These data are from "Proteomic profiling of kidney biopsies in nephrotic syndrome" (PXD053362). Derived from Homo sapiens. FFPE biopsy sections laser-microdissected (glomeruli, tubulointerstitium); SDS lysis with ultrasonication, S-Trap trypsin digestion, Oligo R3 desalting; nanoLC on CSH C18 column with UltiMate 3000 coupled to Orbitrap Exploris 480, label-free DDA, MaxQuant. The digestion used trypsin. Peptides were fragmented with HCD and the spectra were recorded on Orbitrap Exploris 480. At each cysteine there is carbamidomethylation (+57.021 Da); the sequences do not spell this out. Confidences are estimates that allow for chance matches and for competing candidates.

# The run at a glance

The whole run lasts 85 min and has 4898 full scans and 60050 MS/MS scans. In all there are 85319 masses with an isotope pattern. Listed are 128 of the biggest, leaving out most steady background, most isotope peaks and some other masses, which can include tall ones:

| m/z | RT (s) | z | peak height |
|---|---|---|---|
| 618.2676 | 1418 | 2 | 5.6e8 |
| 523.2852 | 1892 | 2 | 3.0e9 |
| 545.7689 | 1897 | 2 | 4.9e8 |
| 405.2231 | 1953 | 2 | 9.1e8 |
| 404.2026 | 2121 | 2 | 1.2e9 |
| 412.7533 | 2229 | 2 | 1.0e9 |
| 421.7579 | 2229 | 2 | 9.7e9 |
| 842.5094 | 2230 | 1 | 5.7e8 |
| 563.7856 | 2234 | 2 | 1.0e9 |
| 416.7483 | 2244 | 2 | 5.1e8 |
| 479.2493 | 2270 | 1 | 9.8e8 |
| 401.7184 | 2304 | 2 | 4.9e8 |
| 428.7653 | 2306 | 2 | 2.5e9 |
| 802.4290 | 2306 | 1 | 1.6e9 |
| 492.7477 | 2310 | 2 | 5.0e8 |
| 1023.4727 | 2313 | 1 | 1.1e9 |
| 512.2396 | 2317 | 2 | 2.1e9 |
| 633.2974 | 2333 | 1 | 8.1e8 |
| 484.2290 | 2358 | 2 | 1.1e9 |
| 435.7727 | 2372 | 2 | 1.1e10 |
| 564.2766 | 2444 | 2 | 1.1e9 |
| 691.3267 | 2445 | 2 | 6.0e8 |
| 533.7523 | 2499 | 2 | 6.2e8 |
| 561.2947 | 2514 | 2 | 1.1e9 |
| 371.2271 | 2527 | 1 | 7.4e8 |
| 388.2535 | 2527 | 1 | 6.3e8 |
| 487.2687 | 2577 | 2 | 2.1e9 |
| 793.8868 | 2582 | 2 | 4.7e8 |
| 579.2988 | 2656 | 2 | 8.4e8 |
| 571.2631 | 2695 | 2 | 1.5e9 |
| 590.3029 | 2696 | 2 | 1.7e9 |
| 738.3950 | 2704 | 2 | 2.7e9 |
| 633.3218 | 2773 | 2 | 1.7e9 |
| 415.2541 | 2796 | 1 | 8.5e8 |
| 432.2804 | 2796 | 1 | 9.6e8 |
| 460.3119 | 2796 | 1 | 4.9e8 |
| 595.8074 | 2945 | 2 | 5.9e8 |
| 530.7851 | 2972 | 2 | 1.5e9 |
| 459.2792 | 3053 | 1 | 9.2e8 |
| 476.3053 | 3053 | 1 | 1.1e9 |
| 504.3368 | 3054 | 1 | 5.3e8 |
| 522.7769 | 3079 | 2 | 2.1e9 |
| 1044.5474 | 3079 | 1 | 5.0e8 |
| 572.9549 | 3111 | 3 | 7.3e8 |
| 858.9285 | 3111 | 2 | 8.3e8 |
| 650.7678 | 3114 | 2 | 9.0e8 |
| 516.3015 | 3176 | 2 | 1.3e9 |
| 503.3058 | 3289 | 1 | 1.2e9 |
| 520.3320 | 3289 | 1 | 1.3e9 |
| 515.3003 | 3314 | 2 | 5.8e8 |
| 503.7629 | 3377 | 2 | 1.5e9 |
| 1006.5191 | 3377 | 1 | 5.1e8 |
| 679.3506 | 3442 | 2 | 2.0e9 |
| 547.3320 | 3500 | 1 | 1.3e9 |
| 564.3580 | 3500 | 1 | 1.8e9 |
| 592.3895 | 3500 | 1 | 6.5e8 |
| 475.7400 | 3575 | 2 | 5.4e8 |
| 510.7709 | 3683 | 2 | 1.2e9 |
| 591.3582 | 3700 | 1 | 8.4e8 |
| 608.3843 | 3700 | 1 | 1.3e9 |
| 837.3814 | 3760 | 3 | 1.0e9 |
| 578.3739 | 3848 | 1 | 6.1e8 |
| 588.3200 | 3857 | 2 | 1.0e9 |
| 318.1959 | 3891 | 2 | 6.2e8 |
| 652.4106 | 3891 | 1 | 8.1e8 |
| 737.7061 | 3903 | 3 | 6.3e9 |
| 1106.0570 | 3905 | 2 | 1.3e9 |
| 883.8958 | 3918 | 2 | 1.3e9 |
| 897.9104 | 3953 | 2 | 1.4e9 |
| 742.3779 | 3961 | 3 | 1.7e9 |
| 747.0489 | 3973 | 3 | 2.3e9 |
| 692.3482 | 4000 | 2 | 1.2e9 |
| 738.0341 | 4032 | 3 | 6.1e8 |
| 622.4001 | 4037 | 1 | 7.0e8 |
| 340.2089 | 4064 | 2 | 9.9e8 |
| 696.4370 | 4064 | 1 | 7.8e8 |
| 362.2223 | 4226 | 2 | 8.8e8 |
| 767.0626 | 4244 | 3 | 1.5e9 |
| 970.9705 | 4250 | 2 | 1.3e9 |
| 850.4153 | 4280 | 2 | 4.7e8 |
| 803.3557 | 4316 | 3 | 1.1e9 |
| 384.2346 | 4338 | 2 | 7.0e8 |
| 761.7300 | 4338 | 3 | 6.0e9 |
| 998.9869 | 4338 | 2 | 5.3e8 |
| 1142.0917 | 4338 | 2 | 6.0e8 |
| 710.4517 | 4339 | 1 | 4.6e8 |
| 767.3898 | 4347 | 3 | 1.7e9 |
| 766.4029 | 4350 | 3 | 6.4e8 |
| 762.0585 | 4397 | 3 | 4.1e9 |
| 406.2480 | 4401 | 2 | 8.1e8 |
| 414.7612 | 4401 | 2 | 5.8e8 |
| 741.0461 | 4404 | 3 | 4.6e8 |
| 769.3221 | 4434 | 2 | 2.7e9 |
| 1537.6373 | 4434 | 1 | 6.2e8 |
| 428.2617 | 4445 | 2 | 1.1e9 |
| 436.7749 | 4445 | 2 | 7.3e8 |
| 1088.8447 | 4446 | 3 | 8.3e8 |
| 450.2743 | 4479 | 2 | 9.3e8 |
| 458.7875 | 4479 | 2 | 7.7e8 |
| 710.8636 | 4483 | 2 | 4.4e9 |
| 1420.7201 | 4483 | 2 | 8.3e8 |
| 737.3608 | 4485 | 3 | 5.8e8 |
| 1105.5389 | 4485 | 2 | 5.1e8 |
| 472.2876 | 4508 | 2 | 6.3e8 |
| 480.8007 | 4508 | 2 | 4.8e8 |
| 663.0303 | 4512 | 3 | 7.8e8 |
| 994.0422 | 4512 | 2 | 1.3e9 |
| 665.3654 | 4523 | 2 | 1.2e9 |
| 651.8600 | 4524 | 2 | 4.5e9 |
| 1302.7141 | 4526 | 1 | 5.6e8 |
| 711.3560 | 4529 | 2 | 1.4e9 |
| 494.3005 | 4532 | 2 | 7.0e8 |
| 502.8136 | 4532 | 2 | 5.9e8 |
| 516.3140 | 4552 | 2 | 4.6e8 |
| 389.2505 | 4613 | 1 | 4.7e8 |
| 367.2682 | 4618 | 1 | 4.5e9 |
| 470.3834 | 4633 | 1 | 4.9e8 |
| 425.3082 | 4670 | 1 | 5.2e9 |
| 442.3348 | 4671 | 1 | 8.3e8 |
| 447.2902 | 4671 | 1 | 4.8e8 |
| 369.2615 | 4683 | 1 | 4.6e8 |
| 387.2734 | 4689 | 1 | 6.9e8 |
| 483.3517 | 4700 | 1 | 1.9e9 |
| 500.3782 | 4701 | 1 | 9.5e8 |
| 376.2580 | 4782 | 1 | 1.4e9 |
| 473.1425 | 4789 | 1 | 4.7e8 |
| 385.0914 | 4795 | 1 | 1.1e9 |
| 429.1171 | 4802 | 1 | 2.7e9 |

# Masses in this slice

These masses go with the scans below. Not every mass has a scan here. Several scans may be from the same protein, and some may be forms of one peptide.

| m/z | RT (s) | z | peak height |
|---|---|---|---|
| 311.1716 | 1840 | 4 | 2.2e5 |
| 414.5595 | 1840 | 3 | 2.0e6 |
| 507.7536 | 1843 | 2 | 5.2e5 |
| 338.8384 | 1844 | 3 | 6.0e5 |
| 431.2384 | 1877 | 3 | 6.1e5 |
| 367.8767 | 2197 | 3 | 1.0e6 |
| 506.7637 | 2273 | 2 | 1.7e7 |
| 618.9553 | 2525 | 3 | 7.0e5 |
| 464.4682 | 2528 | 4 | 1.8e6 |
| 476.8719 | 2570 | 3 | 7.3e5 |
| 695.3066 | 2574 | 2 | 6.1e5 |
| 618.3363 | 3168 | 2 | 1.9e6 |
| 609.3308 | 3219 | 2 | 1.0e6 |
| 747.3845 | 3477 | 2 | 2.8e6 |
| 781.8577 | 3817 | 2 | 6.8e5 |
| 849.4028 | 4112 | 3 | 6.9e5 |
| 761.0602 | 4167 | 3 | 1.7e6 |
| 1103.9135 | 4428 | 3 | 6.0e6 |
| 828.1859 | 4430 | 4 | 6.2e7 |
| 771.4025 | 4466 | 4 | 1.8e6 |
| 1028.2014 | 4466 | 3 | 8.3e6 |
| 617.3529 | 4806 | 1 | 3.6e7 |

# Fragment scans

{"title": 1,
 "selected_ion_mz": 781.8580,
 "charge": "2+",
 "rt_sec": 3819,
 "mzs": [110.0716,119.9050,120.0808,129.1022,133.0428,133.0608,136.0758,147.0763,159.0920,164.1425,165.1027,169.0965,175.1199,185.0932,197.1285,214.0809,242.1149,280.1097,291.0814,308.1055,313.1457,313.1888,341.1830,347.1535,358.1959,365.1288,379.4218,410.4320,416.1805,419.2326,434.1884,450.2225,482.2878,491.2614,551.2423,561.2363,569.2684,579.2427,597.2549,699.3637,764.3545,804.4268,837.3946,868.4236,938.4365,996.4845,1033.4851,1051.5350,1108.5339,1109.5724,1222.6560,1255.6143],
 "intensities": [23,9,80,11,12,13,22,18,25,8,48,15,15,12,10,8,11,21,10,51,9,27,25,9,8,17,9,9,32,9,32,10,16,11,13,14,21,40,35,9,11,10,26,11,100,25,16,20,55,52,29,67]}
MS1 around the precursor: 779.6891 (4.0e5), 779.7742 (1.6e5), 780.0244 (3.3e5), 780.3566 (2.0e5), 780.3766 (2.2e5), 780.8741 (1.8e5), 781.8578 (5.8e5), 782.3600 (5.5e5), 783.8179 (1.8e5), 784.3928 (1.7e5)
Proposed peptide: FCFGITSVCQSTR
Estimated probability: 0.99
Interpreted peaks:
mz,ion
938.4365,y8
120.0808,imm(F)
1255.6143,y11
1108.5339,y10
308.1055,b2
837.3946,y7
280.1097,a2
1051.5350,y9
365.1288,int CFG
175.1199,y1
133.0428,imm(C(cam))
491.2614,y4
419.2326,int FGIT

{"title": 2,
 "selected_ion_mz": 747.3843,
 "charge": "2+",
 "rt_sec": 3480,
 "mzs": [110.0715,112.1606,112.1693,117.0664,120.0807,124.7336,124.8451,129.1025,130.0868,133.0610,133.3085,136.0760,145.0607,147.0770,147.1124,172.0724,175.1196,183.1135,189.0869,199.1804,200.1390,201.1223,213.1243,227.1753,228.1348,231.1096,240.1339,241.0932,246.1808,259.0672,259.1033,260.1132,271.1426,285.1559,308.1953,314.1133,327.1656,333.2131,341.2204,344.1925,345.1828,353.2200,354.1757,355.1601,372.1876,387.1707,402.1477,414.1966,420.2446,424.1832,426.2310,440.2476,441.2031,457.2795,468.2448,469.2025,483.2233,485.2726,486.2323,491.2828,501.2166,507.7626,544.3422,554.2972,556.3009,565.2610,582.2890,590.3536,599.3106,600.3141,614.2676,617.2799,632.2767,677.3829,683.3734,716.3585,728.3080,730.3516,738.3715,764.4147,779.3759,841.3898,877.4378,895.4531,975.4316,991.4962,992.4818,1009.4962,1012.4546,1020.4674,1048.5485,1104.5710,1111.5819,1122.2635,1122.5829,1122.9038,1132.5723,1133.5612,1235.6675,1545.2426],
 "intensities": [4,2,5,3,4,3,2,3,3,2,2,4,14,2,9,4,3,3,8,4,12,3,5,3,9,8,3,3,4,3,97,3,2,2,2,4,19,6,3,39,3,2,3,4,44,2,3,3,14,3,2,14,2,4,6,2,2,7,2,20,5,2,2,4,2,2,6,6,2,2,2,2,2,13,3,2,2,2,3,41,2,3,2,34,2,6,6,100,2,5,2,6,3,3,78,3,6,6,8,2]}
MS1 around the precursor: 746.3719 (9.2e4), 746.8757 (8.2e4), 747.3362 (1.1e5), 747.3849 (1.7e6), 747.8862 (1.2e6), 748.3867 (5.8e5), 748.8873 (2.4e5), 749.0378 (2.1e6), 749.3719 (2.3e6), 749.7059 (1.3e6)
Proposed peptide: SGNIINMSSVASSVK
Estimated probability: 0.99
Interpreted peaks:
mz,ion
1009.4962,y10
259.1033,b3
1122.5829,y11
372.1876,b4
764.4147,y8
344.1925,a4
895.4531,y9
491.2828,y5
145.0607,b2
420.2446,y4
677.3829,y7
200.1390,int NI-CO
147.1124,y1
228.1348,int NI
1235.6675,y12
231.1096,a3
485.2726,b5
590.3536,y6
333.2131,y3
1104.5710,y11-H2O
582.2890,b6-NH3
468.2448,b5-NH3
991.4962,y10-H2O
457.2795,a5
355.1601,b4-NH3
246.1808,y2
172.0724,int GN
199.1804,int II-CO
129.1025,y1-H2O
130.0868,y1-NH3
241.0932,b3-H2O
117.0664,a2
341.2204,int NII
354.1757,b4-H2O
227.1753,int II
285.1559,int GNI
730.3516,b7
877.4378,y9-H2O
599.3106,b6

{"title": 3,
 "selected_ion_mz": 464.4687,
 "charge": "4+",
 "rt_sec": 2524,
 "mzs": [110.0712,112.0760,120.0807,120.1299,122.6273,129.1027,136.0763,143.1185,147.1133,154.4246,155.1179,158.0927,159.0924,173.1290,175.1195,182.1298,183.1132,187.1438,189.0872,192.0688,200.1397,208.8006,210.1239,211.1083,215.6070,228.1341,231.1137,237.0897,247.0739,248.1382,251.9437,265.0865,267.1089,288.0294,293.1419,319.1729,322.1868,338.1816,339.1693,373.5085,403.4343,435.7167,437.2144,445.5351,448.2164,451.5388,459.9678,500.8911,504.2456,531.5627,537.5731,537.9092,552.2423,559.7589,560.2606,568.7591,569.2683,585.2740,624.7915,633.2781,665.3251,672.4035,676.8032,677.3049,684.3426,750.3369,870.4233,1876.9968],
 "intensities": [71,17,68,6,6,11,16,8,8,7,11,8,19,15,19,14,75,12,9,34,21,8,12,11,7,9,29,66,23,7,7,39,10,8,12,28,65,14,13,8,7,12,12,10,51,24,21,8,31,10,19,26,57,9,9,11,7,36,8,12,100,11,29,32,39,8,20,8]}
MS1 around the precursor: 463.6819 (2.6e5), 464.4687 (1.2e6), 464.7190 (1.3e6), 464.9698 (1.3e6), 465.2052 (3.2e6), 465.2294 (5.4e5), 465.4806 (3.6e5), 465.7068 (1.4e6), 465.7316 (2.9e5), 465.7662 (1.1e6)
Proposed peptide: QVQFSEEHWVHESGR
Estimated probability: 0.99
Interpreted peaks:
mz,ion
110.0712,imm(H)
120.0807,imm(F)
448.2164,y4
684.3426,y6
585.2740,y5
677.3049,y11 2+ iso1
504.2456,y8 2+
676.8032,y11 2+
319.1729,y3
451.5388,y11 3+
200.1397,a2
459.9678,precursor-H2O 4+
870.4233,y7
175.1195,y1
159.0924,imm(W)
338.1816,b3-H2O
339.1693,b3-NH3
293.1419,y5 2+
435.7167,y7 2+
210.1239,b2-H2O
568.7591,y9 2+
211.1083,b2-NH3
267.1089,int EH
560.2606,y9-H2O 2+ iso1
228.1341,b2
559.7589,y9-H2O 2+
750.3369,y12 2+
158.0927,y1-NH3
215.6070,y4-H2O 2+

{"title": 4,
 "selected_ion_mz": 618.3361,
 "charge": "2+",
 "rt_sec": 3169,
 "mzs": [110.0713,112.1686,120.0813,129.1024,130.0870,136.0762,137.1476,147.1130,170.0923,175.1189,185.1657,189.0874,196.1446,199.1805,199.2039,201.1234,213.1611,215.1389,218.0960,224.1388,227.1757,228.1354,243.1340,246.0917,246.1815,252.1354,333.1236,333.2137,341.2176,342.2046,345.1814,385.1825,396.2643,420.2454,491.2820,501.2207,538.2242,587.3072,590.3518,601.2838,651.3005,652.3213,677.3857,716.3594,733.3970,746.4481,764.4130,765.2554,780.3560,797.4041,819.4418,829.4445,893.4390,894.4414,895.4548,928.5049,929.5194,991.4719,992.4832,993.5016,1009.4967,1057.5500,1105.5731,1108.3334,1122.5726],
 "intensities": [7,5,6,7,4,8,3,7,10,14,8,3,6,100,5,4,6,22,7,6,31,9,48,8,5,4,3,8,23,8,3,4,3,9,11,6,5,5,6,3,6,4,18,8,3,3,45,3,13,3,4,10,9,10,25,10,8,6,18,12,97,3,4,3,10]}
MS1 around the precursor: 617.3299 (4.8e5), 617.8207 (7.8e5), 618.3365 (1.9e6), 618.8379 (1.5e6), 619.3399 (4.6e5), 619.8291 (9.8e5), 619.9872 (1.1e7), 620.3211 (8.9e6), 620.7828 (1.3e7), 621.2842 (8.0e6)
Compared with scan 2, this peptide measures about 258.10 Da lighter. Shared peaks include scan 2's y4, y5, y6, y7, y8, y9, y10 and y11. Moved by the same mass: scan 2's b5 to 227.1757 (b2 here), b6 to 341.2176 (b3 here).
Proposed peptide: IINMSSVASSVK
Estimated probability: 0.99
Interpreted peaks:
mz,ion
199.1805,a2
1009.4967,y10
764.4130,y8
227.1757,b2
895.4548,y9
341.2176,b3
677.3857,y7
491.2820,y5
1122.5726,y11
420.2454,y4
228.1354,int IN
246.0917,int NM
333.2137,y3
218.0960,int NM-CO
129.1024,y1-H2O
147.1130,y1
590.3518,y6
246.1815,y2
130.0870,y1-NH3
333.1236,int NMS

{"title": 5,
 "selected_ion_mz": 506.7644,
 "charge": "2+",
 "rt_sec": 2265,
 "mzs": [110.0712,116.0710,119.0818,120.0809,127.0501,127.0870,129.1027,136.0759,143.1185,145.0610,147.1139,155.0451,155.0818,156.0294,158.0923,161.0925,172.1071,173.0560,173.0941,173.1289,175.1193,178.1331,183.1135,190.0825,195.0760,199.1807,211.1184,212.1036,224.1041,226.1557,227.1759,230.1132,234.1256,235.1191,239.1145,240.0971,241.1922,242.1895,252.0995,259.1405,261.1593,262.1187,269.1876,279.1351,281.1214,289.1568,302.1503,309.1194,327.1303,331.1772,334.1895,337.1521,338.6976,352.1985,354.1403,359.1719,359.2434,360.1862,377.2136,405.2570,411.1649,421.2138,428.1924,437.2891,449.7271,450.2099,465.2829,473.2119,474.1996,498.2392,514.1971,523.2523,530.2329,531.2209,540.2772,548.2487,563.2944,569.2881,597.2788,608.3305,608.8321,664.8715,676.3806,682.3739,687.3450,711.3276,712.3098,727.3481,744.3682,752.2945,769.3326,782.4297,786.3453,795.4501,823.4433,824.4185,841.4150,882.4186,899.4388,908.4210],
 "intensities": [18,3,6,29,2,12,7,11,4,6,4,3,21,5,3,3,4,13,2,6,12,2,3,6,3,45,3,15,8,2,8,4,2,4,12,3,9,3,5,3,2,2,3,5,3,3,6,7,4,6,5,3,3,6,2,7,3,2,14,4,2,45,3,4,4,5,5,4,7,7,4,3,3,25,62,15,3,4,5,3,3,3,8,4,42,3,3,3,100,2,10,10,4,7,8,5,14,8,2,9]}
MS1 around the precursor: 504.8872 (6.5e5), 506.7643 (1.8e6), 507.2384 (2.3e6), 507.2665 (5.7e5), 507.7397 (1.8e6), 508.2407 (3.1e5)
Proposed peptide: IITHPNFNG
Estimated probability: 0.95
Interpreted peaks:
mz,ion
199.1807,a2
120.0809,imm(F)
531.2209,y5-NH3
110.0712,imm(H)
548.2487,y5
173.0560,y2-NH3
769.3326,y7-NH3
676.3806,b6
823.4433,b7
227.1759,b2
882.4186,y8-NH3
795.4501,a7
359.1719,int PNF
352.1985,int ITH
190.0825,y2
334.1895,int ITH-H2O
465.2829,b4
450.2099,int THPN
473.2119,int PNFN
437.2891,a4
786.3453,y7
338.6976,b6 2+
337.1521,y3
899.4388,y8

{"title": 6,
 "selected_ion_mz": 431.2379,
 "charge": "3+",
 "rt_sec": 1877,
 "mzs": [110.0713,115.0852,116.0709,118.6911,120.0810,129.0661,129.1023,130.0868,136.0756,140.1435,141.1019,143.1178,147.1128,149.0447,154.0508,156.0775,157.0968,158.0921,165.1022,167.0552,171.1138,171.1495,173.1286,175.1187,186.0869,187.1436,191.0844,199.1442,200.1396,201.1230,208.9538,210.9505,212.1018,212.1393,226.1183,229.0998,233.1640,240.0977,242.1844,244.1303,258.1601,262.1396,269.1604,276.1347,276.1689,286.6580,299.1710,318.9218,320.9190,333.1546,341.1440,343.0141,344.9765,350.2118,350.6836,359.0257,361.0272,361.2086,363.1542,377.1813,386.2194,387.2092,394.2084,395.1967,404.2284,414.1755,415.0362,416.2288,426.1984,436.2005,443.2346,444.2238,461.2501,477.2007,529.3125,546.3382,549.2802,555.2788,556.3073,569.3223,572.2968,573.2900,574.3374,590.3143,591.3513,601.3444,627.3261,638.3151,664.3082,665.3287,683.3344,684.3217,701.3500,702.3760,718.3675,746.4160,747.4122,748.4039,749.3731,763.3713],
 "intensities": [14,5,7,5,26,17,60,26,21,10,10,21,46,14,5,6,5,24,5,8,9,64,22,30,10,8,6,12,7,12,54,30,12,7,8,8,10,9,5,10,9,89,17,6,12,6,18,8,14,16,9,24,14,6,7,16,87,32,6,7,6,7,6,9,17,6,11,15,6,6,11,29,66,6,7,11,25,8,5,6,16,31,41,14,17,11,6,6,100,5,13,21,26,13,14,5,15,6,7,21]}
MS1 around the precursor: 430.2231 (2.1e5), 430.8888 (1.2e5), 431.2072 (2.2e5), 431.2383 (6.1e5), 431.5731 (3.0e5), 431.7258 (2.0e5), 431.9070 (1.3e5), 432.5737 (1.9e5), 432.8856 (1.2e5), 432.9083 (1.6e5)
Proposed peptide: KFQGLQQTVDK
Estimated probability: 0.99
Interpreted peaks:
mz,ion
262.1396,y2
461.2501,b4
129.1023,y1-H2O
147.1128,y1
574.3374,b5
361.2086,y3
444.2238,b4-NH3
701.3500,y6-NH3
130.0868,y1-NH3
120.0810,imm(F)
299.1710,int QGL
404.2284,b3
572.2968,y5-H2O
333.1546,int FQG
416.2288,y7 2+
718.3675,y6
590.3143,y5
276.1689,b2
443.2346,b4-H2O
546.3382,a5
244.1303,y2-H2O
258.1601,b2-H2O
350.6836,y6-H2O 2+
387.2092,b3-NH3
386.2194,b3-H2O
286.6580,y5-H2O 2+

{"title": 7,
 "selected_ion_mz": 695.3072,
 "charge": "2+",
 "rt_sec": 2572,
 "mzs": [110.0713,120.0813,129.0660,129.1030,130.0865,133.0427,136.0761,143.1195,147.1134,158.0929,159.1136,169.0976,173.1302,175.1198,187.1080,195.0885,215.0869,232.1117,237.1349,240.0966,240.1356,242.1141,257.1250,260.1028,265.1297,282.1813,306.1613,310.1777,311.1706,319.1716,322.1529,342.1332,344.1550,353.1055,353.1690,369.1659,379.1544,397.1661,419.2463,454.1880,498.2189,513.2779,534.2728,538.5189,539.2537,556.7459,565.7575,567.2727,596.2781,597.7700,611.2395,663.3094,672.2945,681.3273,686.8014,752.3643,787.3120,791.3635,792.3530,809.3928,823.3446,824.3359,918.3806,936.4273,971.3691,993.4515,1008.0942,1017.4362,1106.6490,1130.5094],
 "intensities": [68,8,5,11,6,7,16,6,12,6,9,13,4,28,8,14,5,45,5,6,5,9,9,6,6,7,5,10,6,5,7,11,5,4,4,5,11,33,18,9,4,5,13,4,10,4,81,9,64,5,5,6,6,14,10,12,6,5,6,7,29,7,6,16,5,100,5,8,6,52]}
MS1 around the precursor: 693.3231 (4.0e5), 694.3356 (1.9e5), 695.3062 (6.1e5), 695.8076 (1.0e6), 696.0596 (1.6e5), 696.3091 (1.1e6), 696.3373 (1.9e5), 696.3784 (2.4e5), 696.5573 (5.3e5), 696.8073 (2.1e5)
Proposed peptide: CVHGICEDLMR
Estimated probability: 0.99
Interpreted peaks:
mz,ion
993.4515,y8
565.7575,y9 2+
110.0713,imm(H)
1130.5094,y9
232.1117,a2
397.1661,b3
823.3446,y6
175.1198,y1
419.2463,y3
936.4273,y7
195.0885,int HG
534.2728,y4
379.1544,b3-H2O
686.8014,precursor-NH3 2+
454.1880,b4
567.2727,b5
133.0427,a1
663.3094,y5
260.1028,b2
158.0929,y1-NH3
237.1349,int VH
971.3691,b8
369.1659,a3
306.1613,y2
556.7459,y9-H2O 2+

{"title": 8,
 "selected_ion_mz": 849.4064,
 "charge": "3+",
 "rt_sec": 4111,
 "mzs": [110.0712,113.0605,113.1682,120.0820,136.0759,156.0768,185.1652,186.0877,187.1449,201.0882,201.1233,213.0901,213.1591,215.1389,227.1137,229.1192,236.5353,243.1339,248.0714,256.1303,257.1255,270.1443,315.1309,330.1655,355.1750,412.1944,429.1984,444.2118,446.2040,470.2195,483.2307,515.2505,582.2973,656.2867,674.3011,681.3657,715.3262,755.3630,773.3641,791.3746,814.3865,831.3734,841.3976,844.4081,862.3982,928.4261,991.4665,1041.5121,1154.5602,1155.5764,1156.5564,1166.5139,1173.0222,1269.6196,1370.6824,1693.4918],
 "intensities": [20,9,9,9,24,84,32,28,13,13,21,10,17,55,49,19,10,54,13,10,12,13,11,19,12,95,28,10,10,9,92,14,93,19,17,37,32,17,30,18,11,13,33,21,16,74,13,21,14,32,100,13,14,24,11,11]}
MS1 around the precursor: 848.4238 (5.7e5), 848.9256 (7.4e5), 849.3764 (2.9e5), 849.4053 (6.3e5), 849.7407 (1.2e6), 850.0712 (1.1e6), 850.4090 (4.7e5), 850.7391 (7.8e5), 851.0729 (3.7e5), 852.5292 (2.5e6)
Proposed peptide: IESSSSTVAEGQTLDLSCVVAGQAH
Estimated probability: 0.99
Interpreted peaks:
mz,ion
1156.5564,y11
412.1944,y4
582.2973,y6
483.2307,y5
156.0768,y1
928.4261,y9
215.1389,a2
243.1339,b2
227.1137,y2
681.3657,y7
841.3976,y8
773.3641,b8-H2O
186.0877,int GQ
1269.6196,y12
1041.5121,y10
201.1233,int TV
844.4081,b9-H2O
110.0712,imm(H)
229.1192,int LD
330.1655,b3
791.3746,b8
674.3011,b7-H2O
991.4665,b10
201.0882,int AE
248.0714,int SC
257.1255,int AGQ
355.1750,y3
1370.6824,y13
315.1309,int EGQ
446.2040,int SCVV

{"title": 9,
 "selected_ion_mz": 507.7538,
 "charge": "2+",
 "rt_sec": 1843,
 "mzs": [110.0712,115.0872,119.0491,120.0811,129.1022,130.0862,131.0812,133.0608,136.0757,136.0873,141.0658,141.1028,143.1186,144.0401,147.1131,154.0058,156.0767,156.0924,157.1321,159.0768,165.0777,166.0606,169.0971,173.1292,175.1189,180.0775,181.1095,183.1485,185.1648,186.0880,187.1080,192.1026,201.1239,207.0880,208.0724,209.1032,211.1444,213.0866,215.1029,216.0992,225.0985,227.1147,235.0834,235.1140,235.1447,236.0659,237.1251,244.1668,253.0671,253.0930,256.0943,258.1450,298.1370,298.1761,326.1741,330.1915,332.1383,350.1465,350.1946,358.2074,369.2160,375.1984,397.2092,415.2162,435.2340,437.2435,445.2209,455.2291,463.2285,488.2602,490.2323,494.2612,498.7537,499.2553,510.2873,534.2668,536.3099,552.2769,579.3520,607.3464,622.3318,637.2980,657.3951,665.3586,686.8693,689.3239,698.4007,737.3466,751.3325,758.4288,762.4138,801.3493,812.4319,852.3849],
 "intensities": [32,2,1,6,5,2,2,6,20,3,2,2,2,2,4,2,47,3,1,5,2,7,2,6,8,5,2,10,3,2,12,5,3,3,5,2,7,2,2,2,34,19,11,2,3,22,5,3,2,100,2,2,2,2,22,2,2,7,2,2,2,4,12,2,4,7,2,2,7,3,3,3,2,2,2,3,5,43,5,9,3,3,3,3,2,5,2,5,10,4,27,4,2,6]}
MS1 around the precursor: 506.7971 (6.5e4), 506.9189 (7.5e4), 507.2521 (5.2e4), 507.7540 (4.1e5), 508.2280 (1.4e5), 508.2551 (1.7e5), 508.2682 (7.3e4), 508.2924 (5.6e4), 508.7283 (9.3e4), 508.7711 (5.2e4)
Proposed peptide: DHPLPEVAH
Estimated probability: 0.99
Interpreted peaks:
mz,ion
253.0930,b2
156.0767,y1
552.2769,y5
225.0985,a2
110.0712,imm(H)
762.4138,y7
227.1147,y2
397.2092,int PEVA
235.0834,b2-H2O
183.1485,int PL-CO
607.3464,int PLPEVA
463.2285,b4
350.1465,b3
211.1444,int PL
536.3099,int PLPEV
689.3239,b6
435.2340,a4
665.3586,y6
534.2668,y5-H2O
445.2209,b4-H2O
209.1032,y2-H2O
332.1383,b3-H2O
455.2291,y4
498.7537,precursor-H2O 2+

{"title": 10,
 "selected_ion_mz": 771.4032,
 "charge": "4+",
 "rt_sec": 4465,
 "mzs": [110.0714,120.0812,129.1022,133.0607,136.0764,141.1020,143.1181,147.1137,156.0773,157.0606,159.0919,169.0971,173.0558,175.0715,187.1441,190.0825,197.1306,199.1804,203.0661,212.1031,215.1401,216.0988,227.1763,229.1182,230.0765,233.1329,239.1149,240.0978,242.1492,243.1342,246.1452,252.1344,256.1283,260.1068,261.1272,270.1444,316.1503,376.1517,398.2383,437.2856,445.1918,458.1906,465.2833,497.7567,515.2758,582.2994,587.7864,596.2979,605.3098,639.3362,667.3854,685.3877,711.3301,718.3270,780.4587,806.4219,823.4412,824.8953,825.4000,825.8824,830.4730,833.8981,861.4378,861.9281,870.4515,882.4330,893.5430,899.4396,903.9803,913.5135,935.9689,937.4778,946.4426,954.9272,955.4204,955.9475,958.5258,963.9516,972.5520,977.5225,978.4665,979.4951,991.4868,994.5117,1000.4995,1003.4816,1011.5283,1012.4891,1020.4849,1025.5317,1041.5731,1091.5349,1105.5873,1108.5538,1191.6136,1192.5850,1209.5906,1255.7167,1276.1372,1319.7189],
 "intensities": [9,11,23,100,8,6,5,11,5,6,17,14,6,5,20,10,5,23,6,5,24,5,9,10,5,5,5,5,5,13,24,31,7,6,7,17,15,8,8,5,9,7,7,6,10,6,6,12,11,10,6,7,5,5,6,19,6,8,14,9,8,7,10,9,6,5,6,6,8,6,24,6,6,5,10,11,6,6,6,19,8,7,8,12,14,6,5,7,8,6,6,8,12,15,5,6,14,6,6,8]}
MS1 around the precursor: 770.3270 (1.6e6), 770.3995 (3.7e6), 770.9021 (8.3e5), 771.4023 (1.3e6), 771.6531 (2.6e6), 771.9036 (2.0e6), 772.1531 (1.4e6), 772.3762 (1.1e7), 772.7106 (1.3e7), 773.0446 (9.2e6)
Against scan 5, the neutral mass is about 2070.07 Da heavier. Shared peaks include that scan's b2, b4 and b7.
Proposed peptide: IITHPNFNGNTLDNDIM(ox)LIKLSSPATLN
Estimated probability: 0.85
Interpreted peaks:
mz,ion
133.0607,y1
252.1344,int PAT-H2O
246.1452,y2
199.1804,a2
806.4219,b7-NH3
270.1444,int PAT
1108.5538,b10
825.4000,b15-H2O 2+ iso1
1209.5906,b11
596.2979,b11-H2O 2+
994.5117,b9
605.3098,b11 2+
120.0812,imm(F)
229.1182,y2-NH3
515.2758,y5
227.1763,b2
110.0714,imm(H)
1020.4849,b18 2+
824.8953,b15-H2O 2+
1091.5349,b10-NH3
376.1517,int DIM(ox)
979.4951,y18-NH3 2+
833.8981,b15 2+
256.1283,int SPA
465.2833,b4
458.1906,int LDND
823.4412,b7
937.4778,b8
1192.5850,b11-NH3
1276.1372,b23-NH3 2+
963.9516,b17 2+
497.7567,b9 2+
913.5135,y9-NH3
1191.6136,b11-H2O
437.2856,a4

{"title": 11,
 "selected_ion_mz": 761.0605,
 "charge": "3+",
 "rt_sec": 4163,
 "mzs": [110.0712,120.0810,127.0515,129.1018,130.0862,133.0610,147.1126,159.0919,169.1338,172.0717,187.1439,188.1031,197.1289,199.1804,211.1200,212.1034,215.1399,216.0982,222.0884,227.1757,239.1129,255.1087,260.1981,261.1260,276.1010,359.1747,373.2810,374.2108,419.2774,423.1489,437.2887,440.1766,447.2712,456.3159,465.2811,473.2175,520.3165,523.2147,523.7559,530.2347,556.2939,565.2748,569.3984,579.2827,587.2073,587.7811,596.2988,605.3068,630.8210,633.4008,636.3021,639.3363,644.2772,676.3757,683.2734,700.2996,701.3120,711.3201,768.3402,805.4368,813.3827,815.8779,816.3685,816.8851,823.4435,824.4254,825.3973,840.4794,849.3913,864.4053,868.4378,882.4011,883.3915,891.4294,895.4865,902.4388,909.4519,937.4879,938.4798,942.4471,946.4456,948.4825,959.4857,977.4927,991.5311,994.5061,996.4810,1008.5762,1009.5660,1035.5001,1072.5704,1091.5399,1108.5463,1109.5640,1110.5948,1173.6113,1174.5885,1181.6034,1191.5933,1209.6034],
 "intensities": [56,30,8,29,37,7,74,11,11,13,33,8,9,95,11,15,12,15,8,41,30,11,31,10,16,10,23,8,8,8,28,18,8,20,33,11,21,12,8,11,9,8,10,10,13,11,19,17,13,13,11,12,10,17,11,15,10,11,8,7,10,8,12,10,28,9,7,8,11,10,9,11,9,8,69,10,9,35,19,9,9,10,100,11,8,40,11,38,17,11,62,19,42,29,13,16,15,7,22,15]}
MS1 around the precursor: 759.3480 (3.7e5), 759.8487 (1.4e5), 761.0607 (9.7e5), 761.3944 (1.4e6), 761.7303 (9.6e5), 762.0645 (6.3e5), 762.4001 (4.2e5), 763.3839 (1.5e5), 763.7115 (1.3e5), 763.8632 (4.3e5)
Proposed peptide: IITHPNFNGNTLD(-h2o)NDIM(ox)LIK
Estimated probability: 0.45
Other possibilities: IITHPNFNGNTLDND(-h2o)IM(ox)LIK (confidence 0.45)
Interpreted peaks for the leading candidate:
mz,ion
959.4857,y8
199.1804,a2
147.1126,y1
895.4865,y8-CH4SO
1072.5704,y9
110.0712,imm(H)
1108.5463,b10
227.1757,b2
994.5061,b9
1008.5762,y9-CH4SO
130.0862,y1-NH3
937.4879,b8
187.1439,y3 2+
465.2811,b4
260.1981,y2
120.0810,imm(F)
239.1129,int TH
129.1018,y1-H2O
437.2887,a4
823.4435,b7
373.2810,y3
1191.5933,b11-H2O
520.3165,y4
456.3159,y4-CH4SO
596.2988,b11-H2O 2+
440.1766,int LD(-h2o)ND
676.3757,b6
605.3068,b11 2+
1173.6113,y10
212.1034,int PN
1209.6034,b11
216.0982,int NT
172.0717,int NG
633.4008,y5
816.3685,b15-NH3 2+
215.1399,int IT
473.2175,int PNFN
211.1200,int TH-CO
530.2347,int PNFNG
644.2772,int PNFNGN
261.1260,int IM(ox)
569.3984,y5-CH4SO
197.1289,int IT-H2O
942.4471,y8-NH3
946.4456,b17-NH3 2+
815.8779,b15-H2O 2+
374.2108,int IM(ox)L
447.2712,b4-H2O
188.1031,int NT-CO
1181.6034,a11
805.4368,b7-H2O

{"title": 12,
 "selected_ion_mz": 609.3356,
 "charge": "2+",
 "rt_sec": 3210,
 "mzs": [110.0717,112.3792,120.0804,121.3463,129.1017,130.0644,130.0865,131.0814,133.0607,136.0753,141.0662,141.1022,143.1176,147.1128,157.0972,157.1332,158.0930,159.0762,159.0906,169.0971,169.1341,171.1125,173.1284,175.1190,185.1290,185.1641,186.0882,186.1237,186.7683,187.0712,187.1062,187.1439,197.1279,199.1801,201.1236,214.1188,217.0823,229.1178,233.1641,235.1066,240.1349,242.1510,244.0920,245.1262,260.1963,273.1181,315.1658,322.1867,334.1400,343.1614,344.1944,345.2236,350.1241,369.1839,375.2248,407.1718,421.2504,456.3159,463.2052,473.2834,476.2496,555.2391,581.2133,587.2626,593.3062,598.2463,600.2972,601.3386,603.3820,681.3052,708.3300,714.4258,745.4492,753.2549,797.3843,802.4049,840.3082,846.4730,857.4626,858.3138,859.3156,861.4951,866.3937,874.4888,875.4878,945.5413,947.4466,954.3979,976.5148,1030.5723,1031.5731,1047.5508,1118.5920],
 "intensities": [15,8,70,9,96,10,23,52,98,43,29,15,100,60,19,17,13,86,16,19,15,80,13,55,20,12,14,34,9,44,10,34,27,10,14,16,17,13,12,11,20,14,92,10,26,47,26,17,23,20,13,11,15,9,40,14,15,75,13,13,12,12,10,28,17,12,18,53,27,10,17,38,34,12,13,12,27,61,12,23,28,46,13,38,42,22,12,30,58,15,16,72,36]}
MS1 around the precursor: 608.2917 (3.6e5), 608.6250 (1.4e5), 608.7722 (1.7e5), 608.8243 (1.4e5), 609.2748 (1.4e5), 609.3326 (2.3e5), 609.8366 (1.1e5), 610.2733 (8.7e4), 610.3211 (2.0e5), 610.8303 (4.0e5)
Proposed peptide: VAADFIQQGIR
Estimated probability: 0.99
Interpreted peaks:
mz,ion
143.1176,a2
171.1125,b2
1047.5508,y9
120.0804,imm(F)
976.5148,y8
175.1190,y1
601.3386,y5
861.4951,y7
714.4258,y6
1118.5920,y10
334.1400,int ADF
242.1510,b3
158.0930,y1-NH3
473.2834,y4
345.2236,y3

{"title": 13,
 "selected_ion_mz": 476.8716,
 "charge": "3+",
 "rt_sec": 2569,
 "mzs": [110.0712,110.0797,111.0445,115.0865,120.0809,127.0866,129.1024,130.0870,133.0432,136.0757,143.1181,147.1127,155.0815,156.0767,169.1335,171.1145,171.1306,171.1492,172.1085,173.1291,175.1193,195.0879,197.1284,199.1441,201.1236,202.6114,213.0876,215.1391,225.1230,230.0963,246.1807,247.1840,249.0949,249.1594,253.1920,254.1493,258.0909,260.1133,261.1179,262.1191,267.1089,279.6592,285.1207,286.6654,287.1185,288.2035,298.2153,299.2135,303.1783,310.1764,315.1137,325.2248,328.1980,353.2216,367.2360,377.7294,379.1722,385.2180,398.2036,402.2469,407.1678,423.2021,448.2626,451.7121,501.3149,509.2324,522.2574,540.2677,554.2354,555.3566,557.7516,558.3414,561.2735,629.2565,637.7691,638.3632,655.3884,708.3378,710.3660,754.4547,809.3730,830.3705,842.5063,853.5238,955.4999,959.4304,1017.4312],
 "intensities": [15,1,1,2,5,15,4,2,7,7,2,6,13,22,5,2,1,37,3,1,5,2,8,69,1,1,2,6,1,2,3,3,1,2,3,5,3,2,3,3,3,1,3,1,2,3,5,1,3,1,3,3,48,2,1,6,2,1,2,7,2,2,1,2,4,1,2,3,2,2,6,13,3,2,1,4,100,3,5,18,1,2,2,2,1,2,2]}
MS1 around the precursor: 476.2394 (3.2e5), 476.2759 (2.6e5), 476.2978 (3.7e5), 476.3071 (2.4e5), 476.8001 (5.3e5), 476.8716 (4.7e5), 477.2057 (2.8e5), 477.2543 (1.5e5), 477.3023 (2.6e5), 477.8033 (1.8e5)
Proposed peptide: GPCPDGHFYLEH
Estimated probability: 0.99
Interpreted peaks:
mz,ion
156.0767,y1
110.0712,imm(H)
127.0866,a2
155.0815,b2
136.0757,imm(Y)
133.0432,imm(C(cam))
557.7516,y9 2+
120.0809,imm(F)
267.1089,y2-H2O
708.3378,y5
285.1207,y2
561.2735,y4
315.1137,b3
287.1185,a3
451.7121,y7 2+
423.2021,y6 2+
1017.4312,y8
398.2036,y3
509.2324,y8 2+
637.7691,y10 2+

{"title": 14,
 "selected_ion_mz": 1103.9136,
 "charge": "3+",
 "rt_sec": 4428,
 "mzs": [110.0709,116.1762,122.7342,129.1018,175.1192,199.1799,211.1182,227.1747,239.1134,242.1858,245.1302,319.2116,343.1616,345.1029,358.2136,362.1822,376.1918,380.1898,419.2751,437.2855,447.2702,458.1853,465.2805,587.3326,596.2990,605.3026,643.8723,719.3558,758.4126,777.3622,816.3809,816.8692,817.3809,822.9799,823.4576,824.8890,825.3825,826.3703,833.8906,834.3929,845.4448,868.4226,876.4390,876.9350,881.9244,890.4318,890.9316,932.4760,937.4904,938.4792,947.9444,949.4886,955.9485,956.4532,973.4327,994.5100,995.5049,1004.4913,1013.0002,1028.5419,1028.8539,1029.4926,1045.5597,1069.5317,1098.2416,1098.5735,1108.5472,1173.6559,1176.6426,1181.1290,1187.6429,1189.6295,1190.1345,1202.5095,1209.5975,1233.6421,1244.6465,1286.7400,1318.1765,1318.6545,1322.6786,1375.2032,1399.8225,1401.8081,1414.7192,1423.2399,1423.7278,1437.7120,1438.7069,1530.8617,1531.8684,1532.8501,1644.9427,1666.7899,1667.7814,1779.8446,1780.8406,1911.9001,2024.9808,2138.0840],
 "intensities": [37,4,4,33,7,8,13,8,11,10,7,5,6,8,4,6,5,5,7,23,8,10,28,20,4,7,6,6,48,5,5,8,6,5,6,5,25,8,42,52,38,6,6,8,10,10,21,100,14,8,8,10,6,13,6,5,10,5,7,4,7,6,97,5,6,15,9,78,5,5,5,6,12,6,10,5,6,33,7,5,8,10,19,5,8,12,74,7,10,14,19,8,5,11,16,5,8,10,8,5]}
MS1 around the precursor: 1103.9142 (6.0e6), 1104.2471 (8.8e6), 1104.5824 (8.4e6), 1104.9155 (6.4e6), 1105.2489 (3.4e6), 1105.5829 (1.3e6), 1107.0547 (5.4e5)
Relative to scan 10, this peptide measures about 227.14 Da heavier. The peaks in common include that scan's b2, b4, b8, b9, b10, b11, b11 2+ and b15 2+.
Proposed peptide: IITHPNFNGNTLDNDIMLIKLSSPATLNSR
Estimated probability: 0.99
Interpreted peaks:
mz,ion
932.4760,y9
1045.5597,y10
1173.6559,y11
834.3929,b15 2+ iso1
758.4126,y7
833.8906,b15 2+
845.4448,y8
110.0709,imm(H)
1286.7400,y12
465.2805,b4
825.3825,b15-NH3 2+
437.2855,a4
890.9316,b16 2+ iso1
587.3326,y11 2+
1531.8684,y14 iso1
1399.8225,y13
1667.7814,b15 iso1
1098.5735,precursor-NH3 3+ iso1
1530.8617,y14
937.4904,b8
211.1182,int TH-CO
956.4532,b17 2+ iso1
1423.2399,y26 2+
1190.1345,b21 2+ iso1
1666.7899,b15
239.1134,int TH
242.1858,int IK
881.9244,b16-NH3 2+
458.1853,int LDND
890.4318,b16 2+
1438.7069,b13 iso1
1209.5975,b11
1108.5472,b10
447.2702,b4-H2O
227.1747,b2
1780.8406,b16 iso1
199.1799,a2
345.1029,int DND
1414.7192,y26-NH3 2+
1322.6786,b12
1437.7120,b13
245.1302,int IM
605.3026,b11 2+
175.1192,y1
1098.2416,precursor-NH3 3+
719.3558,b13 2+
955.9485,b17 2+
1189.6295,b21 2+
643.8723,y12 2+
343.1616,int LDN
824.8890,b15-H2O 2+
376.1918,y3
1181.1290,b21-NH3 2+
1779.8446,b16
994.5100,b9
1028.5419,y10-NH3
358.2136,int IML
596.2990,b11-H2O 2+

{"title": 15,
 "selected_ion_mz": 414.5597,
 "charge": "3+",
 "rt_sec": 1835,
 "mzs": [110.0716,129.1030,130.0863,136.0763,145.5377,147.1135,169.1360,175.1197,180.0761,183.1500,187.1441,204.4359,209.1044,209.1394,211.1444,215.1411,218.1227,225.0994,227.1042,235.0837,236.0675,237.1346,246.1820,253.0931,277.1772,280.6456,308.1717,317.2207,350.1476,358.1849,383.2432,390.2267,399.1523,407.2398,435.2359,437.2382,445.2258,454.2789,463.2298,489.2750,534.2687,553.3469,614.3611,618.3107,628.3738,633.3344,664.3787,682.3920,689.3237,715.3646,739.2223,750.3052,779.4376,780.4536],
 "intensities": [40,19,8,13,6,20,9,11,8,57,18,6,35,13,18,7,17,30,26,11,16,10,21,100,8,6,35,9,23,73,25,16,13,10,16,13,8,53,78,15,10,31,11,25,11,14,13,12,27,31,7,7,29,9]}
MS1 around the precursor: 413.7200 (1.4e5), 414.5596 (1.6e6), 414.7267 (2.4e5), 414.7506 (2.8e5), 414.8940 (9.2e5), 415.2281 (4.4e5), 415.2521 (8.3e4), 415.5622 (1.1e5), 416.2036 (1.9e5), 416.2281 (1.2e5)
Relative to scan 9, this peptide measures about 227.16 Da heavier. Shared peaks include that scan's b2, b3, b4 and b6. Moved by the same mass: scan 9's y1 to 383.2432 (y3 here), y2 to 454.2789 (y4 here), y4 to 682.3920 (y6 here), y5 to 779.4376 (y7 here).
Proposed peptide: DHPLPEVAHVK
Estimated probability: 0.99
Interpreted peaks:
mz,ion
253.0931,b2
463.2298,b4
183.1500,int PL-CO
454.2789,y4
110.0716,imm(H)
209.1044,int AH
308.1717,int VAH
553.3469,y5
225.0994,a2
779.4376,y7
689.3237,b6
227.1042,int PE
383.2432,y3
350.1476,b3
246.1820,y2
147.1135,y1
129.1030,y1-H2O
211.1444,int PL
390.2267,y7 2+
435.2359,a4
633.3344,int PEVAHV
209.1394,int HV-CO
437.2382,int PLPE
664.3787,y6-H2O
682.3920,y6
235.0837,b2-H2O
407.2398,int VAHV
237.1346,int HV
534.2687,int PEVAH
130.0863,y1-NH3
445.2258,b4-H2O
277.1772,y5 2+
280.6456,b5 2+

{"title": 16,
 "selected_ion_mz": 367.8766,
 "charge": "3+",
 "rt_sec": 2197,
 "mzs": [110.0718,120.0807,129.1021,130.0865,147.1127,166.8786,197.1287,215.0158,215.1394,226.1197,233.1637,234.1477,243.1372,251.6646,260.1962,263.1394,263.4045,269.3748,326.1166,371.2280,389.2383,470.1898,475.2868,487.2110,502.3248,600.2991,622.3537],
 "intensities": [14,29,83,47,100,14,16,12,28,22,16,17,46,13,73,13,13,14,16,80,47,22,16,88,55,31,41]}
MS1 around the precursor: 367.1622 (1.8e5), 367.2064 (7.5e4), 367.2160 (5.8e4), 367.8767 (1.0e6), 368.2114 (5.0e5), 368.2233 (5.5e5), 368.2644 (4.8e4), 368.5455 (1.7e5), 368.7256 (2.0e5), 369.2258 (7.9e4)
Proposed peptide: NKEDIIELK
Estimated probability: 0.99
Interpreted peaks:
mz,ion
147.1127,y1
487.2110,b4
129.1021,y1-H2O
371.2280,y3-H2O
260.1962,y2
502.3248,y4
130.0865,y1-NH3
389.2383,y3
600.2991,b5
470.1898,b4-NH3
226.1197,b2-NH3
251.6646,y4 2+

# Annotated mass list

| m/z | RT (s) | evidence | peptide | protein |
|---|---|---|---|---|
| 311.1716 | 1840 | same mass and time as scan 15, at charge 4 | DHPLPEVAHVK | COX4I1 |
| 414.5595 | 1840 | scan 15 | DHPLPEVAHVK | COX4I1 |
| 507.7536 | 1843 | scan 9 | DHPLPEVAH | COX4I1 |
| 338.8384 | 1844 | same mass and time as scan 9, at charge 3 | DHPLPEVAH | COX4I1 |
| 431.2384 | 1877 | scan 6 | KFQGLQQTVDK | CUBN |
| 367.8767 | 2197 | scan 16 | NKEDIIELK | CUBN |
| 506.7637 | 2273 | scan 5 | IITHPNFNG | Trypsin (P00761) of Sus scrofa, a contaminant |
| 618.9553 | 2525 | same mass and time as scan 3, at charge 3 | QVQFSEEHWVHESGR | HSPG2 |
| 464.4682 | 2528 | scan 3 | QVQFSEEHWVHESGR | HSPG2 |
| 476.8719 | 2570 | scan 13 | GPCPDGHFYLEH | HSPG2 |
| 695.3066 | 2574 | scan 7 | CVHGICEDLMR | CUBN |
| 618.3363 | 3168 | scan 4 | IINMSSVASSVK | BDH2 |
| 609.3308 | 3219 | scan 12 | VAADFIQQGIR | BDH2 |
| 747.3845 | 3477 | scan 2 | SGNIINMSSVASSVK | BDH2 |
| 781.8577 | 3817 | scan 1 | FCFGITSVCQSTR | HSPG2 |
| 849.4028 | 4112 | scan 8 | IESSSSTVAEGQTLDLSCVVAGQAH | HSPG2 |
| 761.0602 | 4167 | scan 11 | IITHPNFNGNTLD(-h2o)NDIM(ox)LIK (site uncertain) | Trypsin (P00761) of Sus scrofa, a contaminant |
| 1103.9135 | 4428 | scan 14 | IITHPNFNGNTLDNDIMLIKLSSPATLNSR | Trypsin (P00761) of Sus scrofa, a contaminant |
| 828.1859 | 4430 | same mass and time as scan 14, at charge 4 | IITHPNFNGNTLDNDIMLIKLSSPATLNSR | Trypsin (P00761) of Sus scrofa, a contaminant |
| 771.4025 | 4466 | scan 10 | IITHPNFNGNTLDNDIM(ox)LIKLSSPATLN | Trypsin (P00761) of Sus scrofa, a contaminant |
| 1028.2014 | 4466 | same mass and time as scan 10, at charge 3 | IITHPNFNGNTLDNDIM(ox)LIKLSSPATLN | Trypsin (P00761) of Sus scrofa, a contaminant |
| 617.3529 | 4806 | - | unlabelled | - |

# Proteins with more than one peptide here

- Scans 1, 3, 8 and 13: 4 peptides of Basement membrane-specific heparan sulfate proteoglycan core protein (HSPG2, P98160). These scans cover residues 503-514, 522-534, 661-675 and 2249-2273 of its 4391 residues.
- Scans 2, 4 and 12: 3 peptides of Dehydrogenase/reductase SDR family member 6 (BDH2, Q9BUT1). These scans cover residues 125-139 and 161-171 of its 245 residues.
- Scans 5, 10, 11 and 14: 4 peptides of Trypsin (P00761, Sus scrofa), a common contaminant. These scans cover residues 78-107 of its 231 residues.
- Scans 6, 7 and 16: 3 peptides of Cubilin (CUBN, O60494). These scans cover residues 88-96, 123-133 and 225-235 of its 3623 residues.
- Scans 9 and 15: 2 peptides of Cytochrome c oxidase subunit 4 isoform 1, mitochondrial (COX4I1, P13073). These scans cover residues 43-53 of its 169 residues.